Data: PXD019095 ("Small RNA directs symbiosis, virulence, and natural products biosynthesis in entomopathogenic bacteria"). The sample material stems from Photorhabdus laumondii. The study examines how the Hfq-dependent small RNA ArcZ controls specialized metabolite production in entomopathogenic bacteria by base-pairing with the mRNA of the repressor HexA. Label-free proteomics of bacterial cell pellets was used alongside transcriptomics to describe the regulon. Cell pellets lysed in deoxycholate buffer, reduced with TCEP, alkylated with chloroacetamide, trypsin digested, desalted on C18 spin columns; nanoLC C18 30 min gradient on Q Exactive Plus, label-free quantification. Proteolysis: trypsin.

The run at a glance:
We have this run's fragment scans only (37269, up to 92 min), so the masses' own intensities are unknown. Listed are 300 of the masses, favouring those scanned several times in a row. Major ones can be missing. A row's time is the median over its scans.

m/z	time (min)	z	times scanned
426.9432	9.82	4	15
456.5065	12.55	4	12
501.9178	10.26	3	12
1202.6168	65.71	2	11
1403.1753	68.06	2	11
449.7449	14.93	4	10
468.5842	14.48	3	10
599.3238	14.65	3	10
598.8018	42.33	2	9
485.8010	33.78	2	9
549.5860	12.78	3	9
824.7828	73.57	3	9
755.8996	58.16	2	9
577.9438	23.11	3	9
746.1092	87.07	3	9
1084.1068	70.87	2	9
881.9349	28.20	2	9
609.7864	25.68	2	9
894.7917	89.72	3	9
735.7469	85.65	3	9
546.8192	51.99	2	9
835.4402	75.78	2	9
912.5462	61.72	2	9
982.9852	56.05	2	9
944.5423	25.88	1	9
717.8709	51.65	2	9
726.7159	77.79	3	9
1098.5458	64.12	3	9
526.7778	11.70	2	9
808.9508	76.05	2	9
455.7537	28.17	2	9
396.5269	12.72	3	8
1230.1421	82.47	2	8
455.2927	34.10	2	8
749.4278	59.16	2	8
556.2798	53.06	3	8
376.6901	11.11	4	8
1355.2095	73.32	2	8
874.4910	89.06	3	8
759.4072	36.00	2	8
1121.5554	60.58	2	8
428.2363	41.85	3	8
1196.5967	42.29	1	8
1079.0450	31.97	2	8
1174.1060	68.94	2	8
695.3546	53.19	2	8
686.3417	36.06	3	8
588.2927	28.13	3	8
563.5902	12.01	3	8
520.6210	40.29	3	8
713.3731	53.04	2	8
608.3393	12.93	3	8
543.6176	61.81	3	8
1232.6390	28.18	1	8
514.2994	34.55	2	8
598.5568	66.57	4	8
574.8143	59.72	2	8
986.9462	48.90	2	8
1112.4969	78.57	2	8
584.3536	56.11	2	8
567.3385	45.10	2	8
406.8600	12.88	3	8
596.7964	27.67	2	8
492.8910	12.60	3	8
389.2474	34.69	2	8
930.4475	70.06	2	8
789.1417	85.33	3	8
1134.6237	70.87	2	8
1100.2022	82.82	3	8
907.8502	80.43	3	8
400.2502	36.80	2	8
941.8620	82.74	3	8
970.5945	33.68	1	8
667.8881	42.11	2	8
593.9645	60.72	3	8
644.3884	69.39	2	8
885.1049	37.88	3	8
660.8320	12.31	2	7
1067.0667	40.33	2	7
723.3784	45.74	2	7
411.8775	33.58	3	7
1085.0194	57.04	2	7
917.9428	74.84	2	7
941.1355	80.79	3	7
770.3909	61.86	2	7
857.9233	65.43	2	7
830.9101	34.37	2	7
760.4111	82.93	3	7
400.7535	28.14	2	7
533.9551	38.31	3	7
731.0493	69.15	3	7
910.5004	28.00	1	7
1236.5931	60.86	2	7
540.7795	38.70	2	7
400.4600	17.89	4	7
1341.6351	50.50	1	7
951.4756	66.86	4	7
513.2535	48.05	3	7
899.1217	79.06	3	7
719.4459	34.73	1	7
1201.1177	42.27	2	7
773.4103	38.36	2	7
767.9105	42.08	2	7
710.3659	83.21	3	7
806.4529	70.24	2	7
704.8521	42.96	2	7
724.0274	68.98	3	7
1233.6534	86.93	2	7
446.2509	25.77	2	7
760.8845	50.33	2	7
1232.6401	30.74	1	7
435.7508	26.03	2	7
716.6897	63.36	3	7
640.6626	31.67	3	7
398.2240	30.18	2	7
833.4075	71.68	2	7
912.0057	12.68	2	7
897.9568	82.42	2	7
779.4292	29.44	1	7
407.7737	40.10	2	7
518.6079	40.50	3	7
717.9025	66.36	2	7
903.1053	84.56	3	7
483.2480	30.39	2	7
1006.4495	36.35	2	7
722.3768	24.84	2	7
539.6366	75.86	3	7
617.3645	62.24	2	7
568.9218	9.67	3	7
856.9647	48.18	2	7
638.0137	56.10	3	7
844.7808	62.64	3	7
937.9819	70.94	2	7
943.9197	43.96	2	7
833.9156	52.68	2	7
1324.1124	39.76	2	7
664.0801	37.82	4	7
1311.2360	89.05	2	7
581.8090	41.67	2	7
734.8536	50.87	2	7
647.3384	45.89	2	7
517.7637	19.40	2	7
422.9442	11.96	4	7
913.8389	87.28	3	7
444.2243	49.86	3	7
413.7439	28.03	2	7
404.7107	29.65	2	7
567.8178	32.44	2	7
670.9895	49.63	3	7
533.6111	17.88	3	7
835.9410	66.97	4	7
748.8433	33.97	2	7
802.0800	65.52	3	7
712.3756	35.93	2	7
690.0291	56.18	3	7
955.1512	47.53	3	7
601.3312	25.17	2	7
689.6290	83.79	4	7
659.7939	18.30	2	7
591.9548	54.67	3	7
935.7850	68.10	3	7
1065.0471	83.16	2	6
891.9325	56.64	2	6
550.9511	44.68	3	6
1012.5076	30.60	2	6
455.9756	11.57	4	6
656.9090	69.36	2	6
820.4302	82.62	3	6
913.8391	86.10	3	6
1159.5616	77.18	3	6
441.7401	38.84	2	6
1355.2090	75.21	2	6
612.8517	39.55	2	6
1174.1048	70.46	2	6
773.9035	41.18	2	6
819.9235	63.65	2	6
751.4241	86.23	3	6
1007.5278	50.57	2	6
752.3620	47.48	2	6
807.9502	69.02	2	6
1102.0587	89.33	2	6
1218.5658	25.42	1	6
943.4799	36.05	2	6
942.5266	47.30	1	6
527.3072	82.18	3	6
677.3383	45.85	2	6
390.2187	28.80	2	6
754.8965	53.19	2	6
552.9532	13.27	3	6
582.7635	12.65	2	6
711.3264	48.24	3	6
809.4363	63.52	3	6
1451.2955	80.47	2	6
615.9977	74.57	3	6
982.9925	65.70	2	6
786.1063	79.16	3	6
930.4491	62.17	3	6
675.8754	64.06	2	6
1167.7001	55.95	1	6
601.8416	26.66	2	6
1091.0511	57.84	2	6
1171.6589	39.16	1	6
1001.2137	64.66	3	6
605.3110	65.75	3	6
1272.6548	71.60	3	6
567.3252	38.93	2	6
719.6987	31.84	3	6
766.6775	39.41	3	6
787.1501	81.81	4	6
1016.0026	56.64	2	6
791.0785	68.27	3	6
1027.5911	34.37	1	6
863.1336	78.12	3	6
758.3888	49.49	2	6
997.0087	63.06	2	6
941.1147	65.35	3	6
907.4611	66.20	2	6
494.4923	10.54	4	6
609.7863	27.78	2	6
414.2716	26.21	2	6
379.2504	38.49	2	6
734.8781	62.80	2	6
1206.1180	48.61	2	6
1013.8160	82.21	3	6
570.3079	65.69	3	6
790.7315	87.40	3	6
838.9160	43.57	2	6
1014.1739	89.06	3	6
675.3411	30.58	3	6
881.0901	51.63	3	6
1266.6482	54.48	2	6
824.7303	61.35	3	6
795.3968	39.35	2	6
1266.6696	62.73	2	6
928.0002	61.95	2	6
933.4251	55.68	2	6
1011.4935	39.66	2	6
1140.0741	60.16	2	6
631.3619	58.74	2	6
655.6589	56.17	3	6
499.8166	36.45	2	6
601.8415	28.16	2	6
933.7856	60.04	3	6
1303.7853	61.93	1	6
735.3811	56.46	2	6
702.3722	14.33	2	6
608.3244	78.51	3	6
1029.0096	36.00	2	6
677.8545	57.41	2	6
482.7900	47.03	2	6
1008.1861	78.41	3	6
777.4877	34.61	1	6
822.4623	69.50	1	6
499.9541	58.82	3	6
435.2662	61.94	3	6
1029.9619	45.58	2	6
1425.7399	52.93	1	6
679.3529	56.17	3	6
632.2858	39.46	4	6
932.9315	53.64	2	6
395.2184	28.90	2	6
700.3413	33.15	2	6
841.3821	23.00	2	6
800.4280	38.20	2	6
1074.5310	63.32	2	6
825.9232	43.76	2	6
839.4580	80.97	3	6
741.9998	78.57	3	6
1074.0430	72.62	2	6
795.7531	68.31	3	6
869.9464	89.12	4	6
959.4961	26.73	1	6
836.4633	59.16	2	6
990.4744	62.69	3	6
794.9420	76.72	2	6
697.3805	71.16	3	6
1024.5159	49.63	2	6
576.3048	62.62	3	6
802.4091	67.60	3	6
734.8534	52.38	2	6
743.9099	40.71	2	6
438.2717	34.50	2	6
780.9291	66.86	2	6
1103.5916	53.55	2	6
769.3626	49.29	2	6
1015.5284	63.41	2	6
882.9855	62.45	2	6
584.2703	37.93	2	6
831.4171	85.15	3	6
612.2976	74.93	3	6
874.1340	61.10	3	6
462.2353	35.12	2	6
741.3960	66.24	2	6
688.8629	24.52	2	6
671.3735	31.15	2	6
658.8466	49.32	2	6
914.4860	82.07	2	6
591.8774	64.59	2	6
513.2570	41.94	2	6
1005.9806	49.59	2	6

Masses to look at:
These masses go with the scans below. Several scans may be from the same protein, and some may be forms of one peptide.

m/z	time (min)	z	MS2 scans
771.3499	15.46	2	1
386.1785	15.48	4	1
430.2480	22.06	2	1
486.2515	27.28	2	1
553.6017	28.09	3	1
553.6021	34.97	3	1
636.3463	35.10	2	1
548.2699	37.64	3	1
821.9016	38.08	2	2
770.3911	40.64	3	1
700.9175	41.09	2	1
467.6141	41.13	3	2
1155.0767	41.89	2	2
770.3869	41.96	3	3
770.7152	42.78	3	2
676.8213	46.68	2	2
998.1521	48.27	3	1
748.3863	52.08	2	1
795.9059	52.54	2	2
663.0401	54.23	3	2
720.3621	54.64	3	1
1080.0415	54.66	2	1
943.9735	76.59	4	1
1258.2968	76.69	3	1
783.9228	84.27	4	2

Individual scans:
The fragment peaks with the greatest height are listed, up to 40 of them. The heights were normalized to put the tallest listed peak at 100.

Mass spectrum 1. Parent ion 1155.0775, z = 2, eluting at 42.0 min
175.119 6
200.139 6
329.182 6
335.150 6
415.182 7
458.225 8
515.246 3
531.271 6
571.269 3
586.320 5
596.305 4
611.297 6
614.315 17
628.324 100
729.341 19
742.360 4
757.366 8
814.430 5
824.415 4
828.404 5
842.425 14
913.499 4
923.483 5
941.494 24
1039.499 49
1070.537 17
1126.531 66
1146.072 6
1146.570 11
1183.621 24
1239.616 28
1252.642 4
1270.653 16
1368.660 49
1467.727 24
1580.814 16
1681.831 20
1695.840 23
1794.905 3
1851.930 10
Best hit: AKEEGVDLVEISPNAEPPVC(+57.02)R
Confidence: 0.99
Next best: none in contention
Labelled peaks: 175.12: y1; 200.14: b2; 329.18: b3; 335.15: y2; 415.18: int(EEGV); 458.23: b4; 515.25: b5; 531.27: y4; 586.32: a6; 596.31: b6-H2O; 611.30: y5-NH3; 614.32: b6; 628.32: y5; 729.34: b7; 757.37: y6; 814.43: a8; 824.42: b8-H2O; 828.40: y7; 842.43: b8; 913.50: a9; 923.48: b9-H2O; 941.49: b9; 1039.50: y9; 1070.54: b10; 1126.53: y10; 1146.07: parent-H2O++; 1146.57: parent-NH3++; 1183.62: b11; 1239.62: y11; 1252.64: b12-H2O; 1270.65: b12; 1368.66: y12; 1467.73: y13; 1580.81: y14; 1681.83: b16; 1695.84: y15; 1794.91: y16; 1851.93: y17

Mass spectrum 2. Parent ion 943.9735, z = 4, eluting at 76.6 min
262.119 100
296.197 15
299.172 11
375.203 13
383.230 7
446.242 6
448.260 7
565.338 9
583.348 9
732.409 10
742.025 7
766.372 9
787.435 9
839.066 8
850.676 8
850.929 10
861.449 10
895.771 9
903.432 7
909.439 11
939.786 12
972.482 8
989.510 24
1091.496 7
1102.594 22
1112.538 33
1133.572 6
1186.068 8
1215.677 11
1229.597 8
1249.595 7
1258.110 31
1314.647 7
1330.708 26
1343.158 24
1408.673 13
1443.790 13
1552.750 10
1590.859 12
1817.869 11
Best hit: FNIPVVSSLMGLGSFPATHPQSLGMLGMHGTFEANK
Confidence: 0.90
Next best: none in contention
Labelled peaks: 262.12: b2; 296.20: int(PVV); 375.20: b3; 383.23: int(PVVS); 583.35: int(PVVSSL); 742.03: y21+++; 766.37: y7; 839.07: y24+++; 895.77: y26+++; 903.43: y8; 909.44: y17++; 1091.50: y10; 1112.54: y21++; 1133.57: y33+++; 1186.07: y22++; 1229.60: y23++; 1249.60: y24-NH3++; 1258.11: y24++; 1314.65: y25++; 1343.16: y26++; 1408.67: y27++; 1817.87: y17

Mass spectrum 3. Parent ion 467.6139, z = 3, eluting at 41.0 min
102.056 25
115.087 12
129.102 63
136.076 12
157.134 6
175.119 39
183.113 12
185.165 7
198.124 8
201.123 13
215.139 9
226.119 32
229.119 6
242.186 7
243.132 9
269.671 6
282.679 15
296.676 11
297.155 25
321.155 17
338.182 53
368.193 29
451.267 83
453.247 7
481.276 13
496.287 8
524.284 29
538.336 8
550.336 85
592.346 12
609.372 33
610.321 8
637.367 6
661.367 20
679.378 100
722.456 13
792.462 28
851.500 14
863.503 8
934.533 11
Best hit: IKPQAAIEVLYR
Confidence: 0.98
Next best: none in contention
Labelled peaks: 102.06: imm. E; 136.08: imm. Y; 175.12: y1; 198.12: int(PQ-CO); 201.12: int(EV-CO); 215.14: int(IE-CO); 226.12: int(PQ); 229.12: int(EV); 242.19: b2; 243.13: int(IE); 269.67: b5++; 296.68: b6-NH3++; 297.16: int(PQA); 321.16: y2-NH3; 338.18: y2; 368.19: int(PQAA); 451.27: y3; 481.28: int(PQAAI); 538.34: b5; 550.34: y4; 592.35: b6-NH3; 609.37: b6; 610.32: int(PQAAIE); 661.37: y5-H2O; 679.38: y5; 722.46: b7; 792.46: y6; 851.50: b8; 863.50: y7; 934.53: y8

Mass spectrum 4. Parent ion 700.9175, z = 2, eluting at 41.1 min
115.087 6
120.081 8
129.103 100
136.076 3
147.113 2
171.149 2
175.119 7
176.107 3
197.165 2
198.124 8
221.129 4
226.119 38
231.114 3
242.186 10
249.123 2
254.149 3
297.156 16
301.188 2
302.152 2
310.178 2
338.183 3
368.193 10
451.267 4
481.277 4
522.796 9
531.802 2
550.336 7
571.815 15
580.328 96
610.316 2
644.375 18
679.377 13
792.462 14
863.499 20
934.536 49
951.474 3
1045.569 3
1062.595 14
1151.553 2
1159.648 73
Same neutral mass as scan 3, in a different charge state and at about the same time. The peaks in common include that scan's y1, y2, y3, y4, y5, y6, y7 and y8.
Best hit: IKPQAAIEVLYR
Confidence: 0.99
Next best: none in contention
Labelled peaks: 136.08: imm. Y; 175.12: y1; 198.12: int(PQ-CO); 226.12: int(PQ); 242.19: b2; 297.16: int(PQA); 338.18: y2; 368.19: int(PQAA); 451.27: y3; 481.28: int(PQAAI); 522.80: y9-H2O++; 531.80: y9++; 550.34: y4; 571.82: y10-NH3++; 580.33: y10++; 610.32: int(PQAAIE); 644.38: y11++; 679.38: y5; 792.46: y6; 863.50: y7; 934.54: y8; 1045.57: y9-NH3; 1062.60: y9; 1159.65: y10

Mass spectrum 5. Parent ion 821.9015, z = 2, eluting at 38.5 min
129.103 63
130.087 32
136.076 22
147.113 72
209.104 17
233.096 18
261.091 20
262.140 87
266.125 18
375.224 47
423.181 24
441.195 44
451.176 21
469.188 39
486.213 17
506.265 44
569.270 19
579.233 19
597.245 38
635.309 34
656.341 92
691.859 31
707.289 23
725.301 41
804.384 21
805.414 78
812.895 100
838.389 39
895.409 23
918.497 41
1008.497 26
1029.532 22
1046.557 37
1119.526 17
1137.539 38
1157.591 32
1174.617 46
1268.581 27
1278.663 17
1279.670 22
Best hit: EMAHQQIGIEMLDK
Confidence: 0.99
Next best: none in contention
Labelled peaks: 129.10: y1-H2O; 130.09: y1-NH3; 147.11: y1; 209.10: int(AH); 233.10: a2; 261.09: b2; 262.14: y2; 266.13: int(HQ); 375.22: y3; 441.20: a4; 451.18: b4-H2O; 469.19: b4; 506.27: y4; 569.27: b10++; 579.23: b5-H2O; 597.25: b5; 635.31: y5; 656.34: y11++; 691.86: y12++; 707.29: b6-H2O; 725.30: b6; 805.41: y7; 812.90: parent-H2O++; 838.39: b7; 895.41: b8; 918.50: y8; 1008.50: b9; 1029.53: y9-NH3; 1046.56: y9; 1119.53: b10-H2O; 1137.54: b10; 1157.59: y10-NH3; 1174.62: y10; 1268.58: b11

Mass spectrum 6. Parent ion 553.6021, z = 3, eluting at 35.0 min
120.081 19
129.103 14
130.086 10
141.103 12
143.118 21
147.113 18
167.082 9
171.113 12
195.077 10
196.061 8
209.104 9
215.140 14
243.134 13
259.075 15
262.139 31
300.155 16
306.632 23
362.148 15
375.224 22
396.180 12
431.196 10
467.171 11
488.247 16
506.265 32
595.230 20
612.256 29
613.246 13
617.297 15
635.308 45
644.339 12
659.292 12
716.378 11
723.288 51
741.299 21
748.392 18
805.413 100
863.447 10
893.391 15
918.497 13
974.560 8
Compared with scan 5, this peptide measures about 16.00 Da heavier. The peaks in common include that scan's y1, y2, y3, y4, y5, y7 and y8. Moved by the same mass: scan 5's b5 to 613.25, b6 to 741.30.
Best hit: EM(+15.99)AHQQIGIEMLDK
Confidence: 0.99
Next best: none in contention
Labelled peaks: 129.10: y1-H2O; 130.09: y1-NH3; 143.12: int(IG-CO); 147.11: y1; 171.11: int(IG); 209.10: int(AH); 215.14: int(IE-CO); 243.13: int(IE); 259.08: b2-H2O; 262.14: y2; 300.16: int(GIE); 362.15: b6-H2O++; 375.22: y3; 431.20: int(GIEM); 467.17: b4-H2O; 488.25: y4-H2O; 506.27: y4; 595.23: b5-H2O; 613.25: b5; 617.30: y5-H2O; 635.31: y5; 723.29: b6-H2O; 741.30: b6; 748.39: y6; 805.41: y7; 893.39: b8-H2O; 918.50: y8

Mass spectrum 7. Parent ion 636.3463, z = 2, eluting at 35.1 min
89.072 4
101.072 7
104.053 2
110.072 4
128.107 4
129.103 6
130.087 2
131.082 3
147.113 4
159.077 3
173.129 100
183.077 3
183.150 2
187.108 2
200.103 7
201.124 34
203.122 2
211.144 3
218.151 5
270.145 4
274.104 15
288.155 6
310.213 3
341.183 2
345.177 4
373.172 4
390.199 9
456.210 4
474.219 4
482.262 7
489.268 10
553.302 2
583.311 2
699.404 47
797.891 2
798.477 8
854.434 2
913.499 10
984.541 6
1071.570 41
Best hit: TVSADVPIVGDAK
Confidence: 0.99
Next best: none in contention
Labelled peaks: 129.10: y1-H2O; 130.09: y1-NH3; 131.08: int(SA-CO); 147.11: y1; 159.08: int(SA); 173.13: a2; 183.15: int(PI-CO); 187.11: int(VS); 201.12: b2; 211.14: int(PI); 218.15: y2; 270.15: b3-H2O; 274.10: int(SAD); 288.16: b3; 310.21: int(VPI); 341.18: b4-H2O; 373.17: y4-NH3; 390.20: y4; 456.21: b5-H2O; 474.22: b5; 482.26: int(PIVGD); 489.27: y5; 553.30: int(PIVGDA); 699.40: y7; 798.48: y8; 913.50: y9; 984.54: y10; 1071.57: y11

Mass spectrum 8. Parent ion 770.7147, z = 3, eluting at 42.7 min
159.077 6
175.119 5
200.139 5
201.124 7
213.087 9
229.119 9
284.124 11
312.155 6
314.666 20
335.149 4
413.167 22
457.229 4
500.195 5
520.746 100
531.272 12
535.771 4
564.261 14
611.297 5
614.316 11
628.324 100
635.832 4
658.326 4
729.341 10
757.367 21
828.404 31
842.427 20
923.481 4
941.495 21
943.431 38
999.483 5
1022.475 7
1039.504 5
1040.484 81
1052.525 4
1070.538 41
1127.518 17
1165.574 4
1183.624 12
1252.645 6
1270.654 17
Compared with scan 1, the neutral mass is about 0.98 Da heavier. Recurring here: scan 1's b11, b12, y1, y2, y4, y5, y6 and y7. Moved by the same mass: scan 1's y9 to 1040.48, y10 to 1127.52.
Best hit: AKEEGVDLVEISPN(+0.98)AEPPVC(+57.02)R
Confidence: 0.99
Next best: none in contention
Labelled peaks: 175.12: y1; 200.14: b2; 201.12: int(IS); 213.09: int(PN(+0.98)); 229.12: int(DL); 284.12: int(PN(+0.98)A); 312.16: b3-NH3; 314.67: y5++; 335.15: y2; 413.17: int(PN(+0.98)AE); 457.23: int(DLVE); 520.75: y9++; 531.27: y4; 535.77: b10++; 564.26: y10++; 611.30: y5-NH3; 614.32: b6; 628.32: y5; 635.83: b12++; 729.34: b7; 757.37: y6; 828.40: y7; 842.43: b8; 923.48: b9-H2O; 941.50: b9; 943.43: y8; 1022.48: y9-H2O; 1040.48: y9; 1052.53: b10-H2O; 1070.54: b10; 1127.52: y10; 1183.62: b11; 1252.65: b12-H2O; 1270.65: b12

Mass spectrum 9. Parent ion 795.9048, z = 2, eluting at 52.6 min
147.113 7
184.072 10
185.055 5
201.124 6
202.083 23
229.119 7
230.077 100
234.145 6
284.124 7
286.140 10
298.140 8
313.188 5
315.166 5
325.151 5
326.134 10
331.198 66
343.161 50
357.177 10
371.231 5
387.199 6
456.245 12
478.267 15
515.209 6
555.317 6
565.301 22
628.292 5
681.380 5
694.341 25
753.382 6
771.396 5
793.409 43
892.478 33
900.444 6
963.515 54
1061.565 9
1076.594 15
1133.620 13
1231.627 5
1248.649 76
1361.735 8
Best hit: NDLDGLAVVESFPSK
Confidence: 0.99
Next best: none in contention
Labelled peaks: 147.11: y1; 201.12: int(DL-CO); 202.08: a2; 229.12: int(DL); 230.08: b2; 234.15: y2; 286.14: int(LDG); 313.19: y3-H2O; 315.17: a3; 325.15: b3-H2O; 326.13: b3-NH3; 331.20: y3; 343.16: b3; 357.18: int(DGLA); 478.27: y4; 515.21: b5; 565.30: y5; 628.29: b6; 694.34: y6; 793.41: y7; 892.48: y8; 963.52: y9; 1076.59: y10; 1133.62: y11; 1231.63: y12-NH3; 1248.65: y12; 1361.74: y13

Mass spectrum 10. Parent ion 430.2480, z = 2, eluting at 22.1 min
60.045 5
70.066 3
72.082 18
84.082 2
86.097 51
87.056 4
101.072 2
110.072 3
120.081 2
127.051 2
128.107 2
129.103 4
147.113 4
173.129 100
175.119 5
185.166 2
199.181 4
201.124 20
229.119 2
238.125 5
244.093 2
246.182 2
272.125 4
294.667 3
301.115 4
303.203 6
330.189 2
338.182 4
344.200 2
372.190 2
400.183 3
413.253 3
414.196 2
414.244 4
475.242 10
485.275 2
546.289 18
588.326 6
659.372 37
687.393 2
Best hit: SLIDQGVK
Confidence: 0.99
Next best: none in contention
Labelled peaks: 60.05: a1; 72.08: imm. V; 84.08: imm. K-NH3; 86.10: imm. L/I; 101.07: imm. Q; 129.10: y1-H2O; 147.11: y1; 173.13: a2; 201.12: b2; 229.12: int(ID); 244.09: int(DQ); 246.18: y2; 301.12: int(DQG); 303.20: y3; 330.19: y6++; 400.18: int(DQGV); 413.25: y4-H2O; 414.20: int(IDQG); 546.29: y5; 659.37: y6

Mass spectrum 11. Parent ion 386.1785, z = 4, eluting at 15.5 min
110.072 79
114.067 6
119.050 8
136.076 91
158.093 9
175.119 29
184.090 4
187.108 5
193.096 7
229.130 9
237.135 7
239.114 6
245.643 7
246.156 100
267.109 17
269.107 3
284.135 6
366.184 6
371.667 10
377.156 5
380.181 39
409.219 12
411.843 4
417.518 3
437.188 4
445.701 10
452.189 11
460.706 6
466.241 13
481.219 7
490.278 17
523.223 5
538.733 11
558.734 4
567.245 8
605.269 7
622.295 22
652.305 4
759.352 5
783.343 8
Best hit: HEQGAVHMADGYAR
Confidence: 0.99
Next best: none in contention
Labelled peaks: 110.07: imm. H; 136.08: imm. Y; 158.09: y1-NH3; 175.12: y1; 229.13: y2-NH3; 237.14: int(VH); 239.11: a2; 246.16: y2; 267.11: b2; 269.11: int(HM); 371.67: b7-NH3++; 377.16: b3-H2O; 380.18: b7++; 409.22: y3; 437.19: b8-NH3++; 445.70: b8++; 452.19: b4; 460.71: y8++; 466.24: y4; 481.22: b9++; 523.22: b5; 538.73: b10++; 558.73: b11-NH3++; 567.25: b11++; 605.27: b6-NH3; 622.30: b6; 652.31: y6; 759.35: b7; 783.34: y7

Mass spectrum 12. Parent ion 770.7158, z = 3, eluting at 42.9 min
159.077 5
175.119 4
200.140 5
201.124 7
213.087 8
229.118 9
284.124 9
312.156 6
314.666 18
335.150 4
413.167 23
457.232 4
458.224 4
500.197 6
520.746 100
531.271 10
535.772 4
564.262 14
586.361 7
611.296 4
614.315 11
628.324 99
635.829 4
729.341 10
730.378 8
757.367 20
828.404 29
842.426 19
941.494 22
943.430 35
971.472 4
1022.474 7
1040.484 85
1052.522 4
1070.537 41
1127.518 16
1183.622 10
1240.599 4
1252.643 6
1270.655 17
The same precursor as scan 8 and at about the same time. Shared peaks include that scan's y5++, y6, y7, y8, y9, y9++, y10 and y10++.
Best hit: AKEEGVDLVEISPN(+0.98)AEPPVC(+57.02)R
Confidence: 0.99
Next best: none in contention
Labelled peaks: 175.12: y1; 200.14: b2; 201.12: int(IS); 213.09: int(PN(+0.98)); 229.12: int(DL); 284.12: int(PN(+0.98)A); 312.16: b3-NH3; 314.67: y5++; 335.15: y2; 413.17: int(PN(+0.98)AE); 457.23: int(DLVE); 458.22: b4; 520.75: y9++; 531.27: y4; 535.77: b10++; 564.26: y10++; 611.30: y5-NH3; 614.32: b6; 628.32: y5; 635.83: b12++; 729.34: b7; 757.37: y6; 828.40: y7; 842.43: b8; 941.49: b9; 943.43: y8; 1022.47: y9-H2O; 1040.48: y9; 1052.52: b10-H2O; 1070.54: b10; 1127.52: y10; 1183.62: b11; 1240.60: y11; 1252.64: b12-H2O; 1270.66: b12

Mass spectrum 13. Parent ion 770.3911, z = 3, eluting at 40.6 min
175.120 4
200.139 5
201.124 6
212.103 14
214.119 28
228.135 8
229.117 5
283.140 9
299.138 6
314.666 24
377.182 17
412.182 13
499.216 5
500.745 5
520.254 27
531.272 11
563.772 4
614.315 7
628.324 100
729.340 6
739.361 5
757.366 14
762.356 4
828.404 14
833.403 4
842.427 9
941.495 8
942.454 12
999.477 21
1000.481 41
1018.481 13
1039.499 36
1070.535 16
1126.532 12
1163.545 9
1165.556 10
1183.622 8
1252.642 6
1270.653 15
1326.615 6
The same neutral mass as scan 1, in a different charge state. Shared peaks include that scan's b12, y1, y4, y5, y6, y7, y9 and y10.
Best hit: AKEEGVDLVEISPNAEPPVC(+57.02)R
Confidence: 0.99
Next best: none in contention
Labelled peaks: 175.12: y1; 200.14: b2; 201.12: int(IS); 212.10: int(PN); 229.12: int(DL); 283.14: int(PNA); 299.14: int(SPN); 314.67: y5++; 412.18: int(PNAE); 520.25: y9++; 531.27: y4; 563.77: y10++; 614.32: b6; 628.32: y5; 729.34: b7; 739.36: y6-H2O; 757.37: y6; 828.40: y7; 842.43: b8; 941.50: b9; 942.45: y8; 1039.50: y9; 1070.54: b10; 1126.53: y10; 1183.62: b11; 1252.64: b12-H2O; 1270.65: b12

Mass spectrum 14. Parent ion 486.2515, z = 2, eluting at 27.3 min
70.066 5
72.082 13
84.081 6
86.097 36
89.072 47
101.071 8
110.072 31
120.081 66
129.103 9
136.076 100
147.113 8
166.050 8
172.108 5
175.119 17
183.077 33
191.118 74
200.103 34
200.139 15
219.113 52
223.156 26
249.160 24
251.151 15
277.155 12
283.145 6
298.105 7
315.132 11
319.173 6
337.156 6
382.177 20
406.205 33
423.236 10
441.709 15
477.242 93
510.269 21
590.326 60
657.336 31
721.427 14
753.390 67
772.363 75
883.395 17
Best hit: AFYLASSGR
Confidence: 0.99
Next best: none in contention
Labelled peaks: 86.10: imm. L/I; 120.08: imm. F; 136.08: imm. Y; 175.12: y1; 191.12: a2; 219.11: b2; 249.16: int(YL-CO); 277.16: int(YL); 319.17: y3; 382.18: b3; 406.21: y4; 477.24: y5; 590.33: y6; 753.39: y7

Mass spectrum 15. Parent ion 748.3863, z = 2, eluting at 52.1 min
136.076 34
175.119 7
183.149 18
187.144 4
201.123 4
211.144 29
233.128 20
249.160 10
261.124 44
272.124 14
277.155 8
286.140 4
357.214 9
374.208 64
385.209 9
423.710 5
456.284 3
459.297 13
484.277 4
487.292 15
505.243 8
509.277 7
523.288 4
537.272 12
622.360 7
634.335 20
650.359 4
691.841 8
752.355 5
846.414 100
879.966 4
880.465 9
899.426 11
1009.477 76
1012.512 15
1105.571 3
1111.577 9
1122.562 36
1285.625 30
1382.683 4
Best hit: LPYIYPDQISMR
Confidence: 0.99
Next best: none in contention
Labelled peaks: 136.08: imm. Y; 175.12: y1; 183.15: a2; 201.12: int(IS); 211.14: b2; 233.13: int(PY-CO); 249.16: int(YI-CO); 261.12: int(PY); 277.16: int(YI); 374.21: b3; 423.71: y7++; 459.30: a4; 487.29: b4; 505.24: y8++; 537.27: int(PYIY); 622.36: a5; 634.34: y5; 650.36: b5; 691.84: y11++; 846.41: y7; 1009.48: y8; 1122.56: y9; 1285.63: y10; 1382.68: y11
Probable co-eluting peptide: VGDIVIFNDGYGVK (2+), giving 272.12: b3; 385.21: b4; 484.28: b5; 523.29: y5; 752.36: y7; 899.43: y8; 1012.51: y9; 1111.58: y10

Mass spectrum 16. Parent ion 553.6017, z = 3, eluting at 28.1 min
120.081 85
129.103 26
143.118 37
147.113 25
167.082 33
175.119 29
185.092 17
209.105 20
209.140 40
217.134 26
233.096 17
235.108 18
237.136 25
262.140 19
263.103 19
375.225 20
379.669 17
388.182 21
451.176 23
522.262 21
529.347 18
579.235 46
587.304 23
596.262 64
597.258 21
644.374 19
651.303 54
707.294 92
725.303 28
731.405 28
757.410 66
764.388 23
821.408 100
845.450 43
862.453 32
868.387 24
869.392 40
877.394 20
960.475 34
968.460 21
Same precursor as scan 6, but 7 min earlier. A modification may sit on another residue here, which would move the fragments between the two sites. Shared peaks include scan 6's y1, y2 and y3.
Best hit: EMAHQQIGIEM(+15.99)LDK
Confidence: 0.99
Next best: none in contention
Labelled peaks: 129.10: y1-H2O; 147.11: y1; 233.10: a2; 262.14: y2; 375.23: y3; 451.18: b4-H2O; 522.26: y4; 579.24: b5-H2O; 587.30: y5-CH4SO; 651.30: y5; 707.29: b6-H2O; 725.30: b6; 757.41: y7-CH4SO; 764.39: y6; 821.41: y7; 877.39: b8-H2O
Probable co-eluting peptide: FDNSDIQLR (2+), giving 175.12: y1; 263.10: b2; 529.35: y4; 644.37: y5; 731.41: y6; 845.45: y7; 960.48: y8

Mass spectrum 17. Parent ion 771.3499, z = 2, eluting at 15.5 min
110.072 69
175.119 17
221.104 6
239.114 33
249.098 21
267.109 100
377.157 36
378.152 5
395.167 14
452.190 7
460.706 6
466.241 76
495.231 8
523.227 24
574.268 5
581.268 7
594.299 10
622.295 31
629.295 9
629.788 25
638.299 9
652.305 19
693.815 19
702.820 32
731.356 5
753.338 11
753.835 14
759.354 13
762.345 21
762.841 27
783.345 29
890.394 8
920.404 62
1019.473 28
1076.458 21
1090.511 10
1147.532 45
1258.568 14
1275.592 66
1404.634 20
Same neutral mass as scan 11, in a different charge state and at about the same time. The peaks in common include scan 11's b5, b6, b7, y1, y4, y6, y7 and y8++.
Best hit: HEQGAVHMADGYAR
Confidence: 0.99
Next best: none in contention
Labelled peaks: 110.07: imm. H; 175.12: y1; 239.11: a2; 249.10: b2-H2O; 267.11: b2; 377.16: b3-H2O; 395.17: b3; 452.19: b4; 460.71: y8++; 466.24: y4; 495.23: a5; 523.23: b5; 574.27: y11++; 581.27: y5; 594.30: a6; 622.30: b6; 629.30: y12-H2O++; 629.79: y12-NH3++; 638.30: y12++; 652.31: y6; 693.82: y13-H2O++; 702.82: y13++; 731.36: a7; 759.35: b7; 762.35: parent-H2O++; 762.84: parent-NH3++; 783.35: y7; 890.39: b8; 920.40: y8; 1019.47: y9; 1076.46: b10; 1090.51: y10; 1147.53: y11; 1258.57: y12-NH3; 1275.59: y12; 1404.63: y13

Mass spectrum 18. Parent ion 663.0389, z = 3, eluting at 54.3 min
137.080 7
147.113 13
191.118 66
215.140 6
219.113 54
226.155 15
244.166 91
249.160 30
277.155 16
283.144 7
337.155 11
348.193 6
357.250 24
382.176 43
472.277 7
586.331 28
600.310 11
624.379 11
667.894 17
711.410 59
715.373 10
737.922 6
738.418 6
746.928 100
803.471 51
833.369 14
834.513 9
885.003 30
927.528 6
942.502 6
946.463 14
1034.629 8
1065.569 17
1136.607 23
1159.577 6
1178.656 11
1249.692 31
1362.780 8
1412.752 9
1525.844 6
Best hit: AFYLASSGRPGPVVIDLPK
Confidence: 0.99
Next best: none in contention
Labelled peaks: 147.11: y1; 191.12: a2; 219.11: b2; 226.16: y2-H2O; 244.17: y2; 249.16: int(YL-CO); 277.16: int(YL); 348.19: int(YLA); 357.25: y3; 382.18: b3; 472.28: y4; 624.38: y12++; 667.89: y13++; 711.41: y14++; 737.92: y15-H2O++; 738.42: y15-NH3++; 746.93: y15++; 803.47: y16++; 885.00: y17++; 1034.63: y10

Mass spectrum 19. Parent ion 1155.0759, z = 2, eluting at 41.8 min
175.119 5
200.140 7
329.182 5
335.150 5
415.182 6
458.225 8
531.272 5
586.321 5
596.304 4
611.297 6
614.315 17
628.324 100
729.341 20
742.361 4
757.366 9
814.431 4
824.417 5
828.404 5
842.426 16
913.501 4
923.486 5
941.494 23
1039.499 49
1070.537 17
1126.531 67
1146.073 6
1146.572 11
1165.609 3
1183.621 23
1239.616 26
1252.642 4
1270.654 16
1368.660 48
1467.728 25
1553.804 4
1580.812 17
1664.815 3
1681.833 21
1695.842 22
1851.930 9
The same precursor as scan 1 and at about the same time. Recurring here: scan 1's y9, y10, y11, y12, y13, y14, y15 and y17.
Best hit: AKEEGVDLVEISPNAEPPVC(+57.02)R
Confidence: 0.99
Next best: none in contention
Labelled peaks: 175.12: y1; 200.14: b2; 329.18: b3; 335.15: y2; 415.18: int(EEGV); 458.23: b4; 531.27: y4; 586.32: a6; 596.30: b6-H2O; 611.30: y5-NH3; 614.32: b6; 628.32: y5; 729.34: b7; 757.37: y6; 814.43: a8; 824.42: b8-H2O; 828.40: y7; 842.43: b8; 913.50: a9; 923.49: b9-H2O; 941.49: b9; 1039.50: y9; 1070.54: b10; 1126.53: y10; 1146.07: parent-H2O++; 1146.57: parent-NH3++; 1165.61: b11-H2O; 1183.62: b11; 1239.62: y11; 1252.64: b12-H2O; 1270.65: b12; 1368.66: y12; 1467.73: y13; 1580.81: y14; 1664.82: b16-NH3; 1681.83: b16; 1695.84: y15; 1851.93: y17

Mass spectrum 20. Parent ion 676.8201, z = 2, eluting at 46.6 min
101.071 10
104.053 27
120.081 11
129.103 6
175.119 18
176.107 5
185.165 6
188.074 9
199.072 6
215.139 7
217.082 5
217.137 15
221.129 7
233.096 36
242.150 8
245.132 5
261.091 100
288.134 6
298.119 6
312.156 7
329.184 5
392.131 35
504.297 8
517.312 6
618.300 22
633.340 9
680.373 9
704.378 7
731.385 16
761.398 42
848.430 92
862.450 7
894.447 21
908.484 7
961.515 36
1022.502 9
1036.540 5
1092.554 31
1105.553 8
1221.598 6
Best hit: MEMLSGAEMVVR
Confidence: 0.99
Next best: none in contention
Labelled peaks: 104.05: imm. M; 175.12: y1; 217.14: int(ML-CO); 233.10: a2; 245.13: int(ML); 261.09: b2; 329.18: int(LSGA); 392.13: b3; 504.30: y4; 633.34: y5; 704.38: y6; 761.40: y7; 848.43: y8; 961.52: y9; 1092.55: y10; 1221.60: y11
Probable co-eluting peptide: ESLQYLGAWER (2+), giving 217.08: b2; 618.30: y5; 731.39: y6; 894.45: y7; 1022.50: y8

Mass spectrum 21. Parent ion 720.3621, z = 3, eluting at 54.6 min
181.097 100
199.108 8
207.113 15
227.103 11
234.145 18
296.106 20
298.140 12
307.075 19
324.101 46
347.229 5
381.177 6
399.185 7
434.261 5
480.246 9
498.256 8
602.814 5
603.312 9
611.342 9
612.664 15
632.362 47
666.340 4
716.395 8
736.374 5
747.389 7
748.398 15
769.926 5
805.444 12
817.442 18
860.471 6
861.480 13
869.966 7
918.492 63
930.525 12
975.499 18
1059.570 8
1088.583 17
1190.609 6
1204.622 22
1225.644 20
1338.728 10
Best hit: YC(+57.02)PEATVLHIDIDPTSISK
Confidence: 0.99
Next best: none in contention
Labelled peaks: 181.10: int(PT-H2O); 199.11: int(PT); 227.10: int(PE); 234.15: y2; 296.11: a2; 298.14: int(PEA); 324.10: b2; 347.23: y3; 399.19: int(PEAT); 434.26: y4; 498.26: int(PEATV); 611.34: int(PEATVL); 612.66: y17+++; 632.36: y6; 747.39: y7; 769.93: y14++; 805.44: y15++; 860.47: y8; 869.97: y16++; 918.49: y17++; 975.50: y9; 1088.58: y10; 1225.64: y11; 1338.73: y12
Probable co-eluting peptide: YSMELTLEEAVR (2+), giving 603.31: y5; 716.40: y6; 817.44: y7; 930.53: y8; 1059.57: y9; 1190.61: y10

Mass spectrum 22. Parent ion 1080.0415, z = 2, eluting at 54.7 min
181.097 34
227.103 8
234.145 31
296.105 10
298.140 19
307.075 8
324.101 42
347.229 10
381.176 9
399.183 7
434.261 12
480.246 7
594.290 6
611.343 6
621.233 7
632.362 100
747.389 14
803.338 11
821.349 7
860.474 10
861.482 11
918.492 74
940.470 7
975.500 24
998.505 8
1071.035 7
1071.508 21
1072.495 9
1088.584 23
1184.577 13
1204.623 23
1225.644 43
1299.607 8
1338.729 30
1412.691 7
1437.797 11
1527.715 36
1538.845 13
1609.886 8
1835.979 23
Same neutral mass as scan 21, at another charge and at about the same time. The peaks in common include that scan's y6, y7, y8, y9, y10, y11, y12 and y17++.
Best hit: YC(+57.02)PEATVLHIDIDPTSISK
Confidence: 0.99
Next best: none in contention
Labelled peaks: 227.10: int(PE); 234.15: y2; 296.11: a2; 298.14: int(PEA); 324.10: b2; 347.23: y3; 399.18: int(PEAT); 434.26: y4; 611.34: int(PEATVL); 621.23: b5; 632.36: y6; 747.39: y7; 803.34: b7-H2O; 821.35: b7; 860.47: y8; 861.48: y8 isotope; 918.49: y17++; 975.50: y9; 998.51: y18++; 1071.04: parent-H2O++; 1088.58: y10; 1184.58: b10; 1225.64: y11; 1299.61: b11; 1338.73: y12; 1412.69: b12; 1437.80: y13; 1527.72: b13; 1538.85: y14; 1609.89: y15; 1835.98: y17

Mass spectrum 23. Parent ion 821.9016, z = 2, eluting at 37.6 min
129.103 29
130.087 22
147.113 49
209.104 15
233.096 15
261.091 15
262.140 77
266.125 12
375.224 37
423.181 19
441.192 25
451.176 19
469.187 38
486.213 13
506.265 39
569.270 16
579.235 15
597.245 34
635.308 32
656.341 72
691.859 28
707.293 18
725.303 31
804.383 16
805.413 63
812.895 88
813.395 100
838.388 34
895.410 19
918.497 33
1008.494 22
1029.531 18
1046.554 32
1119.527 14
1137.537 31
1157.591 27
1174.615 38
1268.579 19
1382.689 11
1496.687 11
Same precursor as scan 5. Shared peaks include that scan's y4, y5, y7, y8, y9, y10, y11++ and y12++.
Best hit: EMAHQQIGIEMLDK
Confidence: 0.99
Next best: none in contention
Labelled peaks: 129.10: y1-H2O; 130.09: y1-NH3; 147.11: y1; 209.10: int(AH); 233.10: a2; 261.09: b2; 262.14: y2; 266.13: int(HQ); 375.22: y3; 441.19: a4; 451.18: b4-H2O; 469.19: b4; 506.27: y4; 569.27: b10++; 579.24: b5-H2O; 597.25: b5; 635.31: y5; 656.34: y11++; 691.86: y12++; 707.29: b6-H2O; 725.30: b6; 805.41: y7; 812.90: parent-H2O++; 813.40: parent-H2O++ isotope; 838.39: b7; 895.41: b8; 918.50: y8; 1008.49: b9; 1029.53: y9-NH3; 1046.55: y9; 1119.53: b10-H2O; 1137.54: b10; 1157.59: y10-NH3; 1174.62: y10; 1268.58: b11; 1496.69: b13

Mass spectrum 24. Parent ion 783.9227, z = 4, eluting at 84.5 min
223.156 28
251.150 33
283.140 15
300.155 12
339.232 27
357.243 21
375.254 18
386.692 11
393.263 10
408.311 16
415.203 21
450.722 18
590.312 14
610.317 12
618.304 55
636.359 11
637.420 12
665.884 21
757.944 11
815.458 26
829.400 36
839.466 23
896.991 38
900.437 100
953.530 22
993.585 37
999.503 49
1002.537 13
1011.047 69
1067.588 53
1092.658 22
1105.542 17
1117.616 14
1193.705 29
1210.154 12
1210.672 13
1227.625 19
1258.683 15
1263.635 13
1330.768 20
Best hit: HIFGYPGGAVLDIYDALHTVGGIEHILVR
Confidence: 0.99
Next best: none in contention
Labelled peaks: 223.16: a2; 251.15: b2; 283.14: int(PGGA); 300.16: int(DAL); 386.69: b7++; 415.20: b8++; 450.72: b9++; 590.31: a5; 618.30: b5; 637.42: y5; 665.88: y12++; 757.94: y14++; 815.46: y15++; 829.40: b8; 896.99: y16++; 900.44: b9; 953.53: y17++; 993.59: y9; 999.50: b10; 1002.54: y18-NH3++; 1011.05: y18++; 1067.59: y19++; 1092.66: y10; 1193.71: y11; 1227.63: b12; 1330.77: y12

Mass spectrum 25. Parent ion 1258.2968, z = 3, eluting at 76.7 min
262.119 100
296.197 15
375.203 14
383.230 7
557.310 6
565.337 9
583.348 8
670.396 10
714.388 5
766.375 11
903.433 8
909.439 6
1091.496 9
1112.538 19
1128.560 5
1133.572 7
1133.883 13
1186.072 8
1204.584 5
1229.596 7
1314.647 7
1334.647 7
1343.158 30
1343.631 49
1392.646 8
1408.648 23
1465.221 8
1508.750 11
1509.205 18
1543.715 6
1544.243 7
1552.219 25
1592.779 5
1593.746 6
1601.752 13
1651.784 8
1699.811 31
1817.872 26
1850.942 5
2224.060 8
The same neutral mass as scan 2, at another charge and at about the same time. Shared peaks include that scan's y17++, y21++, y22++, y23++, y25++, y26++, y27++ and y33+++.
Best hit: FNIPVVSSLMGLGSFPATHPQSLGMLGMHGTFEANK
Confidence: 0.99
Next best: none in contention
Labelled peaks: 262.12: b2; 296.20: int(PVV); 375.20: b3; 383.23: int(PVVS); 583.35: int(PVVSSL); 670.40: b6; 766.38: y7; 903.43: y8; 909.44: y17++; 1091.50: y10; 1112.54: y21++; 1128.56: b11-NH3; 1133.57: y33+++; 1186.07: y22++; 1204.58: y11; 1229.60: y23++; 1314.65: y25++; 1334.65: y26-NH3++; 1343.16: y26++; 1392.65: y13; 1408.65: y27++; 1465.22: y28++; 1508.75: y29++; 1543.72: y30-NH3++; 1552.22: y30++; 1592.78: y15; 1601.75: y31++; 1699.81: y33++; 1817.87: y17; 2224.06: y21

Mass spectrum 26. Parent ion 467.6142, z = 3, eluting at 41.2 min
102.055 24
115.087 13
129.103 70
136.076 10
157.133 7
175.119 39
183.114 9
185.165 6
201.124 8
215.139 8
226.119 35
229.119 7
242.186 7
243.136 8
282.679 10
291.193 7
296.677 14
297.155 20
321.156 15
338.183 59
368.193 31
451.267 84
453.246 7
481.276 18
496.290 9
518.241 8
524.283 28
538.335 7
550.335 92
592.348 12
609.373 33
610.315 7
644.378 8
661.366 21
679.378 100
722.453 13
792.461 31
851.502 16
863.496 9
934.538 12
The same neutral mass as scan 4, at another charge and at about the same time. The peaks in common include that scan's y2, y3, y4, y5, y6, y7, y8 and y11++.
Best hit: IKPQAAIEVLYR
Confidence: 0.99
Next best: none in contention
Labelled peaks: 102.06: imm. E; 136.08: imm. Y; 175.12: y1; 201.12: int(EV-CO); 215.14: int(IE-CO); 226.12: int(PQ); 229.12: int(EV); 242.19: b2; 243.14: int(IE); 296.68: b6-NH3++; 297.16: int(PQA); 321.16: y2-NH3; 338.18: y2; 368.19: int(PQAA); 451.27: y3; 481.28: int(PQAAI); 538.34: b5; 550.34: y4; 592.35: b6-NH3; 609.37: b6; 610.32: int(PQAAIE); 644.38: y11++; 661.37: y5-H2O; 679.38: y5; 722.45: b7; 792.46: y6; 851.50: b8; 863.50: y7; 934.54: y8

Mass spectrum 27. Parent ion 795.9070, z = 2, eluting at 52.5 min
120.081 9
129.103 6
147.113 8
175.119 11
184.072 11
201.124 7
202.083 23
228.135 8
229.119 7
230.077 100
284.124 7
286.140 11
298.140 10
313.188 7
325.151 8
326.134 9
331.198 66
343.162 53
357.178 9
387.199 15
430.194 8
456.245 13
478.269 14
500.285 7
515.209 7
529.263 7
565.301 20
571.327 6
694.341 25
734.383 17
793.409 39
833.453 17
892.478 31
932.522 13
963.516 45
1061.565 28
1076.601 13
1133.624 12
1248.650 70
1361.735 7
The same precursor as scan 9 and at about the same time. Recurring here: scan 9's y6, y7, y8, y9, y10, y11, y12 and y13.
Best hit: NDLDGLAVVESFPSK
Confidence: 0.99
Next best: none in contention
Labelled peaks: 120.08: imm. F; 129.10: y1-H2O; 147.11: y1; 201.12: int(DL-CO); 202.08: a2; 229.12: int(DL); 230.08: b2; 286.14: int(LDG); 313.19: y3-H2O; 325.15: b3-H2O; 326.13: b3-NH3; 331.20: y3; 343.16: b3; 357.18: int(DGLA); 478.27: y4; 515.21: b5; 565.30: y5; 694.34: y6; 793.41: y7; 892.48: y8; 963.52: y9; 1076.60: y10; 1133.62: y11; 1248.65: y12; 1361.74: y13

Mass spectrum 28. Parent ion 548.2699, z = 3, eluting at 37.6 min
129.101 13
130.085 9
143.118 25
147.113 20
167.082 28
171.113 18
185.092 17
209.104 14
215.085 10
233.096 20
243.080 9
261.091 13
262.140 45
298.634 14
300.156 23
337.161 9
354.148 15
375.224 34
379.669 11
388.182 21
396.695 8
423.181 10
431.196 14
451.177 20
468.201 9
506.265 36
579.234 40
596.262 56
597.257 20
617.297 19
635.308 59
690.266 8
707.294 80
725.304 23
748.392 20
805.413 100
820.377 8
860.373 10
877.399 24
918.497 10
The same neutral mass as scan 5, in a different charge state. Recurring here: that scan's b6, y1, y2, y3, y4, y5, y7 and y8.
Best hit: EMAHQQIGIEMLDK
Confidence: 0.99
Next best: none in contention
Labelled peaks: 129.10: y1-H2O; 130.09: y1-NH3; 143.12: int(IG-CO); 147.11: y1; 171.11: int(IG); 209.10: int(AH); 233.10: a2; 243.08: b2-H2O; 261.09: b2; 262.14: y2; 300.16: int(GIE); 337.16: int(AHQ); 354.15: b6-H2O++; 375.22: y3; 431.20: int(GIEM); 451.18: b4-H2O; 468.20: int(MAHQ); 506.27: y4; 579.23: b5-H2O; 617.30: y5-H2O; 635.31: y5; 707.29: b6-H2O; 725.30: b6; 748.39: y6; 805.41: y7; 820.38: b7-H2O; 877.40: b8-H2O; 918.50: y8

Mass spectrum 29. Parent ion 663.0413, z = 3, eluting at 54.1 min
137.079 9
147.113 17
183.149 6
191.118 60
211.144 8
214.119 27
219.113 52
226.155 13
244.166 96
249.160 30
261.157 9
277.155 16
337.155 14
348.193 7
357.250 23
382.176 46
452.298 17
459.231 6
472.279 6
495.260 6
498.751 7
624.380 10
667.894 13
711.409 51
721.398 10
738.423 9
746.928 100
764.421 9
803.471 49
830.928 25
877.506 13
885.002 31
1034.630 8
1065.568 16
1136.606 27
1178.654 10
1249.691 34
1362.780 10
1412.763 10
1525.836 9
Same precursor as scan 18 and at about the same time. The peaks in common include scan 18's y4, y10, y12++, y13++, y14++, y15++, y16++ and y17++.
Best hit: AFYLASSGRPGPVVIDLPK
Confidence: 0.99
Next best: none in contention
Labelled peaks: 147.11: y1; 183.15: int(LP-CO); 191.12: a2; 211.14: int(LP); 219.11: b2; 226.16: y2-H2O; 244.17: y2; 249.16: int(YL-CO); 277.16: int(YL); 348.19: int(YLA); 357.25: y3; 382.18: b3; 472.28: y4; 495.26: b4; 624.38: y12++; 667.89: y13++; 711.41: y14++; 746.93: y15++; 803.47: y16++; 885.00: y17++; 1034.63: y10

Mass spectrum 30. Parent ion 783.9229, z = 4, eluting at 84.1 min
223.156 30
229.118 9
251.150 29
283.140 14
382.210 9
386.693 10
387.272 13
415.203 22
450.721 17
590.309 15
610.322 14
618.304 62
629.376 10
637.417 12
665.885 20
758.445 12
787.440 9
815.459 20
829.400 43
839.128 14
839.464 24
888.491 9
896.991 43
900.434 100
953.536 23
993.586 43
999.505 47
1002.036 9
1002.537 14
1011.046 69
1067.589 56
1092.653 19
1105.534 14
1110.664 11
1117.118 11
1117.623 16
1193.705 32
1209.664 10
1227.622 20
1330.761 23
Same precursor as scan 24 and at about the same time. Recurring here: scan 24's y11, y12, y12++, y15++, y16++, y17++, y18++ and y19++.
Best hit: HIFGYPGGAVLDIYDALHTVGGIEHILVR
Confidence: 0.99
Next best: none in contention
Labelled peaks: 223.16: a2; 229.12: int(LD); 251.15: b2; 283.14: int(PGGA); 382.21: int(PGGAV); 386.69: b7++; 387.27: y3; 415.20: b8++; 450.72: b9++; 590.31: a5; 618.30: b5; 637.42: y5; 665.89: y12++; 815.46: y15++; 829.40: b8; 839.13: y24+++; 839.46: y24+++ isotope; 896.99: y16++; 900.43: b9; 953.54: y17++; 993.59: y9; 999.51: b10; 1002.04: y18-H2O++; 1002.54: y18-NH3++; 1011.05: y18++; 1067.59: y19++; 1092.65: y10; 1117.12: y20++; 1117.62: y20++ isotope; 1193.71: y11; 1209.66: y23++; 1227.62: b12; 1330.76: y12

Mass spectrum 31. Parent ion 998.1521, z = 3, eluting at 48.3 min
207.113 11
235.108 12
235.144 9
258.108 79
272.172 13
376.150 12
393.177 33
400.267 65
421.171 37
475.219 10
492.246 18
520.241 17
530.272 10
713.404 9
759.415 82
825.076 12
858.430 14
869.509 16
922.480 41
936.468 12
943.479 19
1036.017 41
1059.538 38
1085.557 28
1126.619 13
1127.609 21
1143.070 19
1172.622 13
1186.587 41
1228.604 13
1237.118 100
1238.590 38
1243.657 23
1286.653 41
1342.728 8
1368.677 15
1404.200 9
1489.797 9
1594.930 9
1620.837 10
Best hit: GEAYVTSDVGQHQMFVALHYPFDKPR
Confidence: 0.99
Next best: none in contention
Labelled peaks: 207.11: int(AY-CO); 235.11: int(AY); 258.11: b3; 272.17: y2; 393.18: a4; 400.27: y3; 421.17: b4; 492.25: a5; 520.24: b5; 530.27: y8++; 759.42: y6; 922.48: y7; 943.48: y15++; 1059.54: y8; 1085.56: y18++; 1143.07: y19++; 1172.62: y9; 1186.59: y20++; 1228.60: y21-NH3++; 1237.12: y21++; 1243.66: y10; 1286.65: y22++; 1342.73: y11; 1489.80: y12; 1620.84: y13

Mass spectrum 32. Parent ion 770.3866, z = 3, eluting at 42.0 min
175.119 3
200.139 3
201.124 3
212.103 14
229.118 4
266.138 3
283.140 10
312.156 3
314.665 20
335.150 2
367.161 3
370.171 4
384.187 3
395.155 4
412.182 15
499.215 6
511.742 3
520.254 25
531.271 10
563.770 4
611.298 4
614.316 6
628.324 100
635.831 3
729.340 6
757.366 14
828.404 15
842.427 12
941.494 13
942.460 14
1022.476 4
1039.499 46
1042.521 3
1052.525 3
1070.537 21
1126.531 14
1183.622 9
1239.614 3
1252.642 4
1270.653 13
Same neutral mass as scan 19, at another charge and at about the same time. The peaks in common include scan 19's y2, y4, y5, y6, y7, y9, y10 and y11.
Best hit: AKEEGVDLVEISPNAEPPVC(+57.02)R
Confidence: 0.99
Next best: none in contention
Labelled peaks: 175.12: y1; 200.14: b2; 201.12: int(IS); 212.10: int(PN); 229.12: int(DL); 266.14: y4++; 283.14: int(PNA); 312.16: b3-NH3; 314.67: y5++; 335.15: y2; 370.17: int(SPNA); 412.18: int(PNAE); 511.74: y9-NH3++; 520.25: y9++; 531.27: y4; 563.77: y10++; 611.30: y5-NH3; 614.32: b6; 628.32: y5; 635.83: b12++; 729.34: b7; 757.37: y6; 828.40: y7; 842.43: b8; 941.49: b9; 1022.48: y9-NH3; 1039.50: y9; 1052.53: b10-H2O; 1070.54: b10; 1126.53: y10; 1183.62: b11; 1239.61: y11; 1252.64: b12-H2O; 1270.65: b12

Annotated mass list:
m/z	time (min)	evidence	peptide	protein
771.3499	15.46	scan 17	HEQGAVHMADGYAR	ilvI
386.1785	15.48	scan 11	HEQGAVHMADGYAR	ilvI
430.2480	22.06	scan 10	SLIDQGVK	ilvI
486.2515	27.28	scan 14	AFYLASSGR	ilvI
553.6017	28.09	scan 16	EMAHQQIGIEM(+15.99)LDK	infC
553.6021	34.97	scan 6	EM(+15.99)AHQQIGIEMLDK	infC
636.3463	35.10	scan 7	TVSADVPIVGDAK	ilvI
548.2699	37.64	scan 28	EMAHQQIGIEMLDK	infC
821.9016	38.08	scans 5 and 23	EMAHQQIGIEMLDK	infC
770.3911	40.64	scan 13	AKEEGVDLVEISPNAEPPVC(+57.02)R	infC
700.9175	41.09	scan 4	IKPQAAIEVLYR	ilvI
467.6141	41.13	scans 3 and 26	IKPQAAIEVLYR	ilvI
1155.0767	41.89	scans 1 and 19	AKEEGVDLVEISPNAEPPVC(+57.02)R	infC
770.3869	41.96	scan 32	AKEEGVDLVEISPNAEPPVC(+57.02)R	infC
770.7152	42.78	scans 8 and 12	AKEEGVDLVEISPN(+0.98)AEPPVC(+57.02)R	infC
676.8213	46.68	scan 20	MEMLSGAEMVVR	ilvI
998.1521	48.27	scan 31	GEAYVTSDVGQHQMFVALHYPFDKPR	ilvI
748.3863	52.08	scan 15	LPYIYPDQISMR	ilvI
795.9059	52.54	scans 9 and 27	NDLDGLAVVESFPSK	infC
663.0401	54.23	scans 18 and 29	AFYLASSGRPGPVVIDLPK	ilvI
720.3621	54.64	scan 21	YC(+57.02)PEATVLHIDIDPTSISK	ilvI
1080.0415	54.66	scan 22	YC(+57.02)PEATVLHIDIDPTSISK	ilvI
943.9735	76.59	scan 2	FNIPVVSSLMGLGSFPATHPQSLGMLGMHGTFEANK	ilvI
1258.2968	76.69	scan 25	FNIPVVSSLMGLGSFPATHPQSLGMLGMHGTFEANK	ilvI
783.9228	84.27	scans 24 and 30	HIFGYPGGAVLDIYDALHTVGGIEHILVR	ilvI

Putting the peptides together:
- Scans 1, 5, 6, 8, 9, 12, 13, 16, 19, 23, 27, 28 and 32: 3 peptides of Translation initiation factor IF-3 (infC, A0A6L9JIN9). These scans cover residues 46-66, 134-147 and 150-164 of its 179 residues.
- Scans 2, 3, 4, 7, 10, 11, 14, 15, 17, 18, 20, 21, 22, 24, 25, 26, 29, 30 and 31: 12 peptides of Acetolactate synthase (ilvI, A0A6L9JLB0). These scans cover residues 1-63, 145-163, 172-183, 233-268, 294-325, 372-383 and 387-412 of its 575 residues.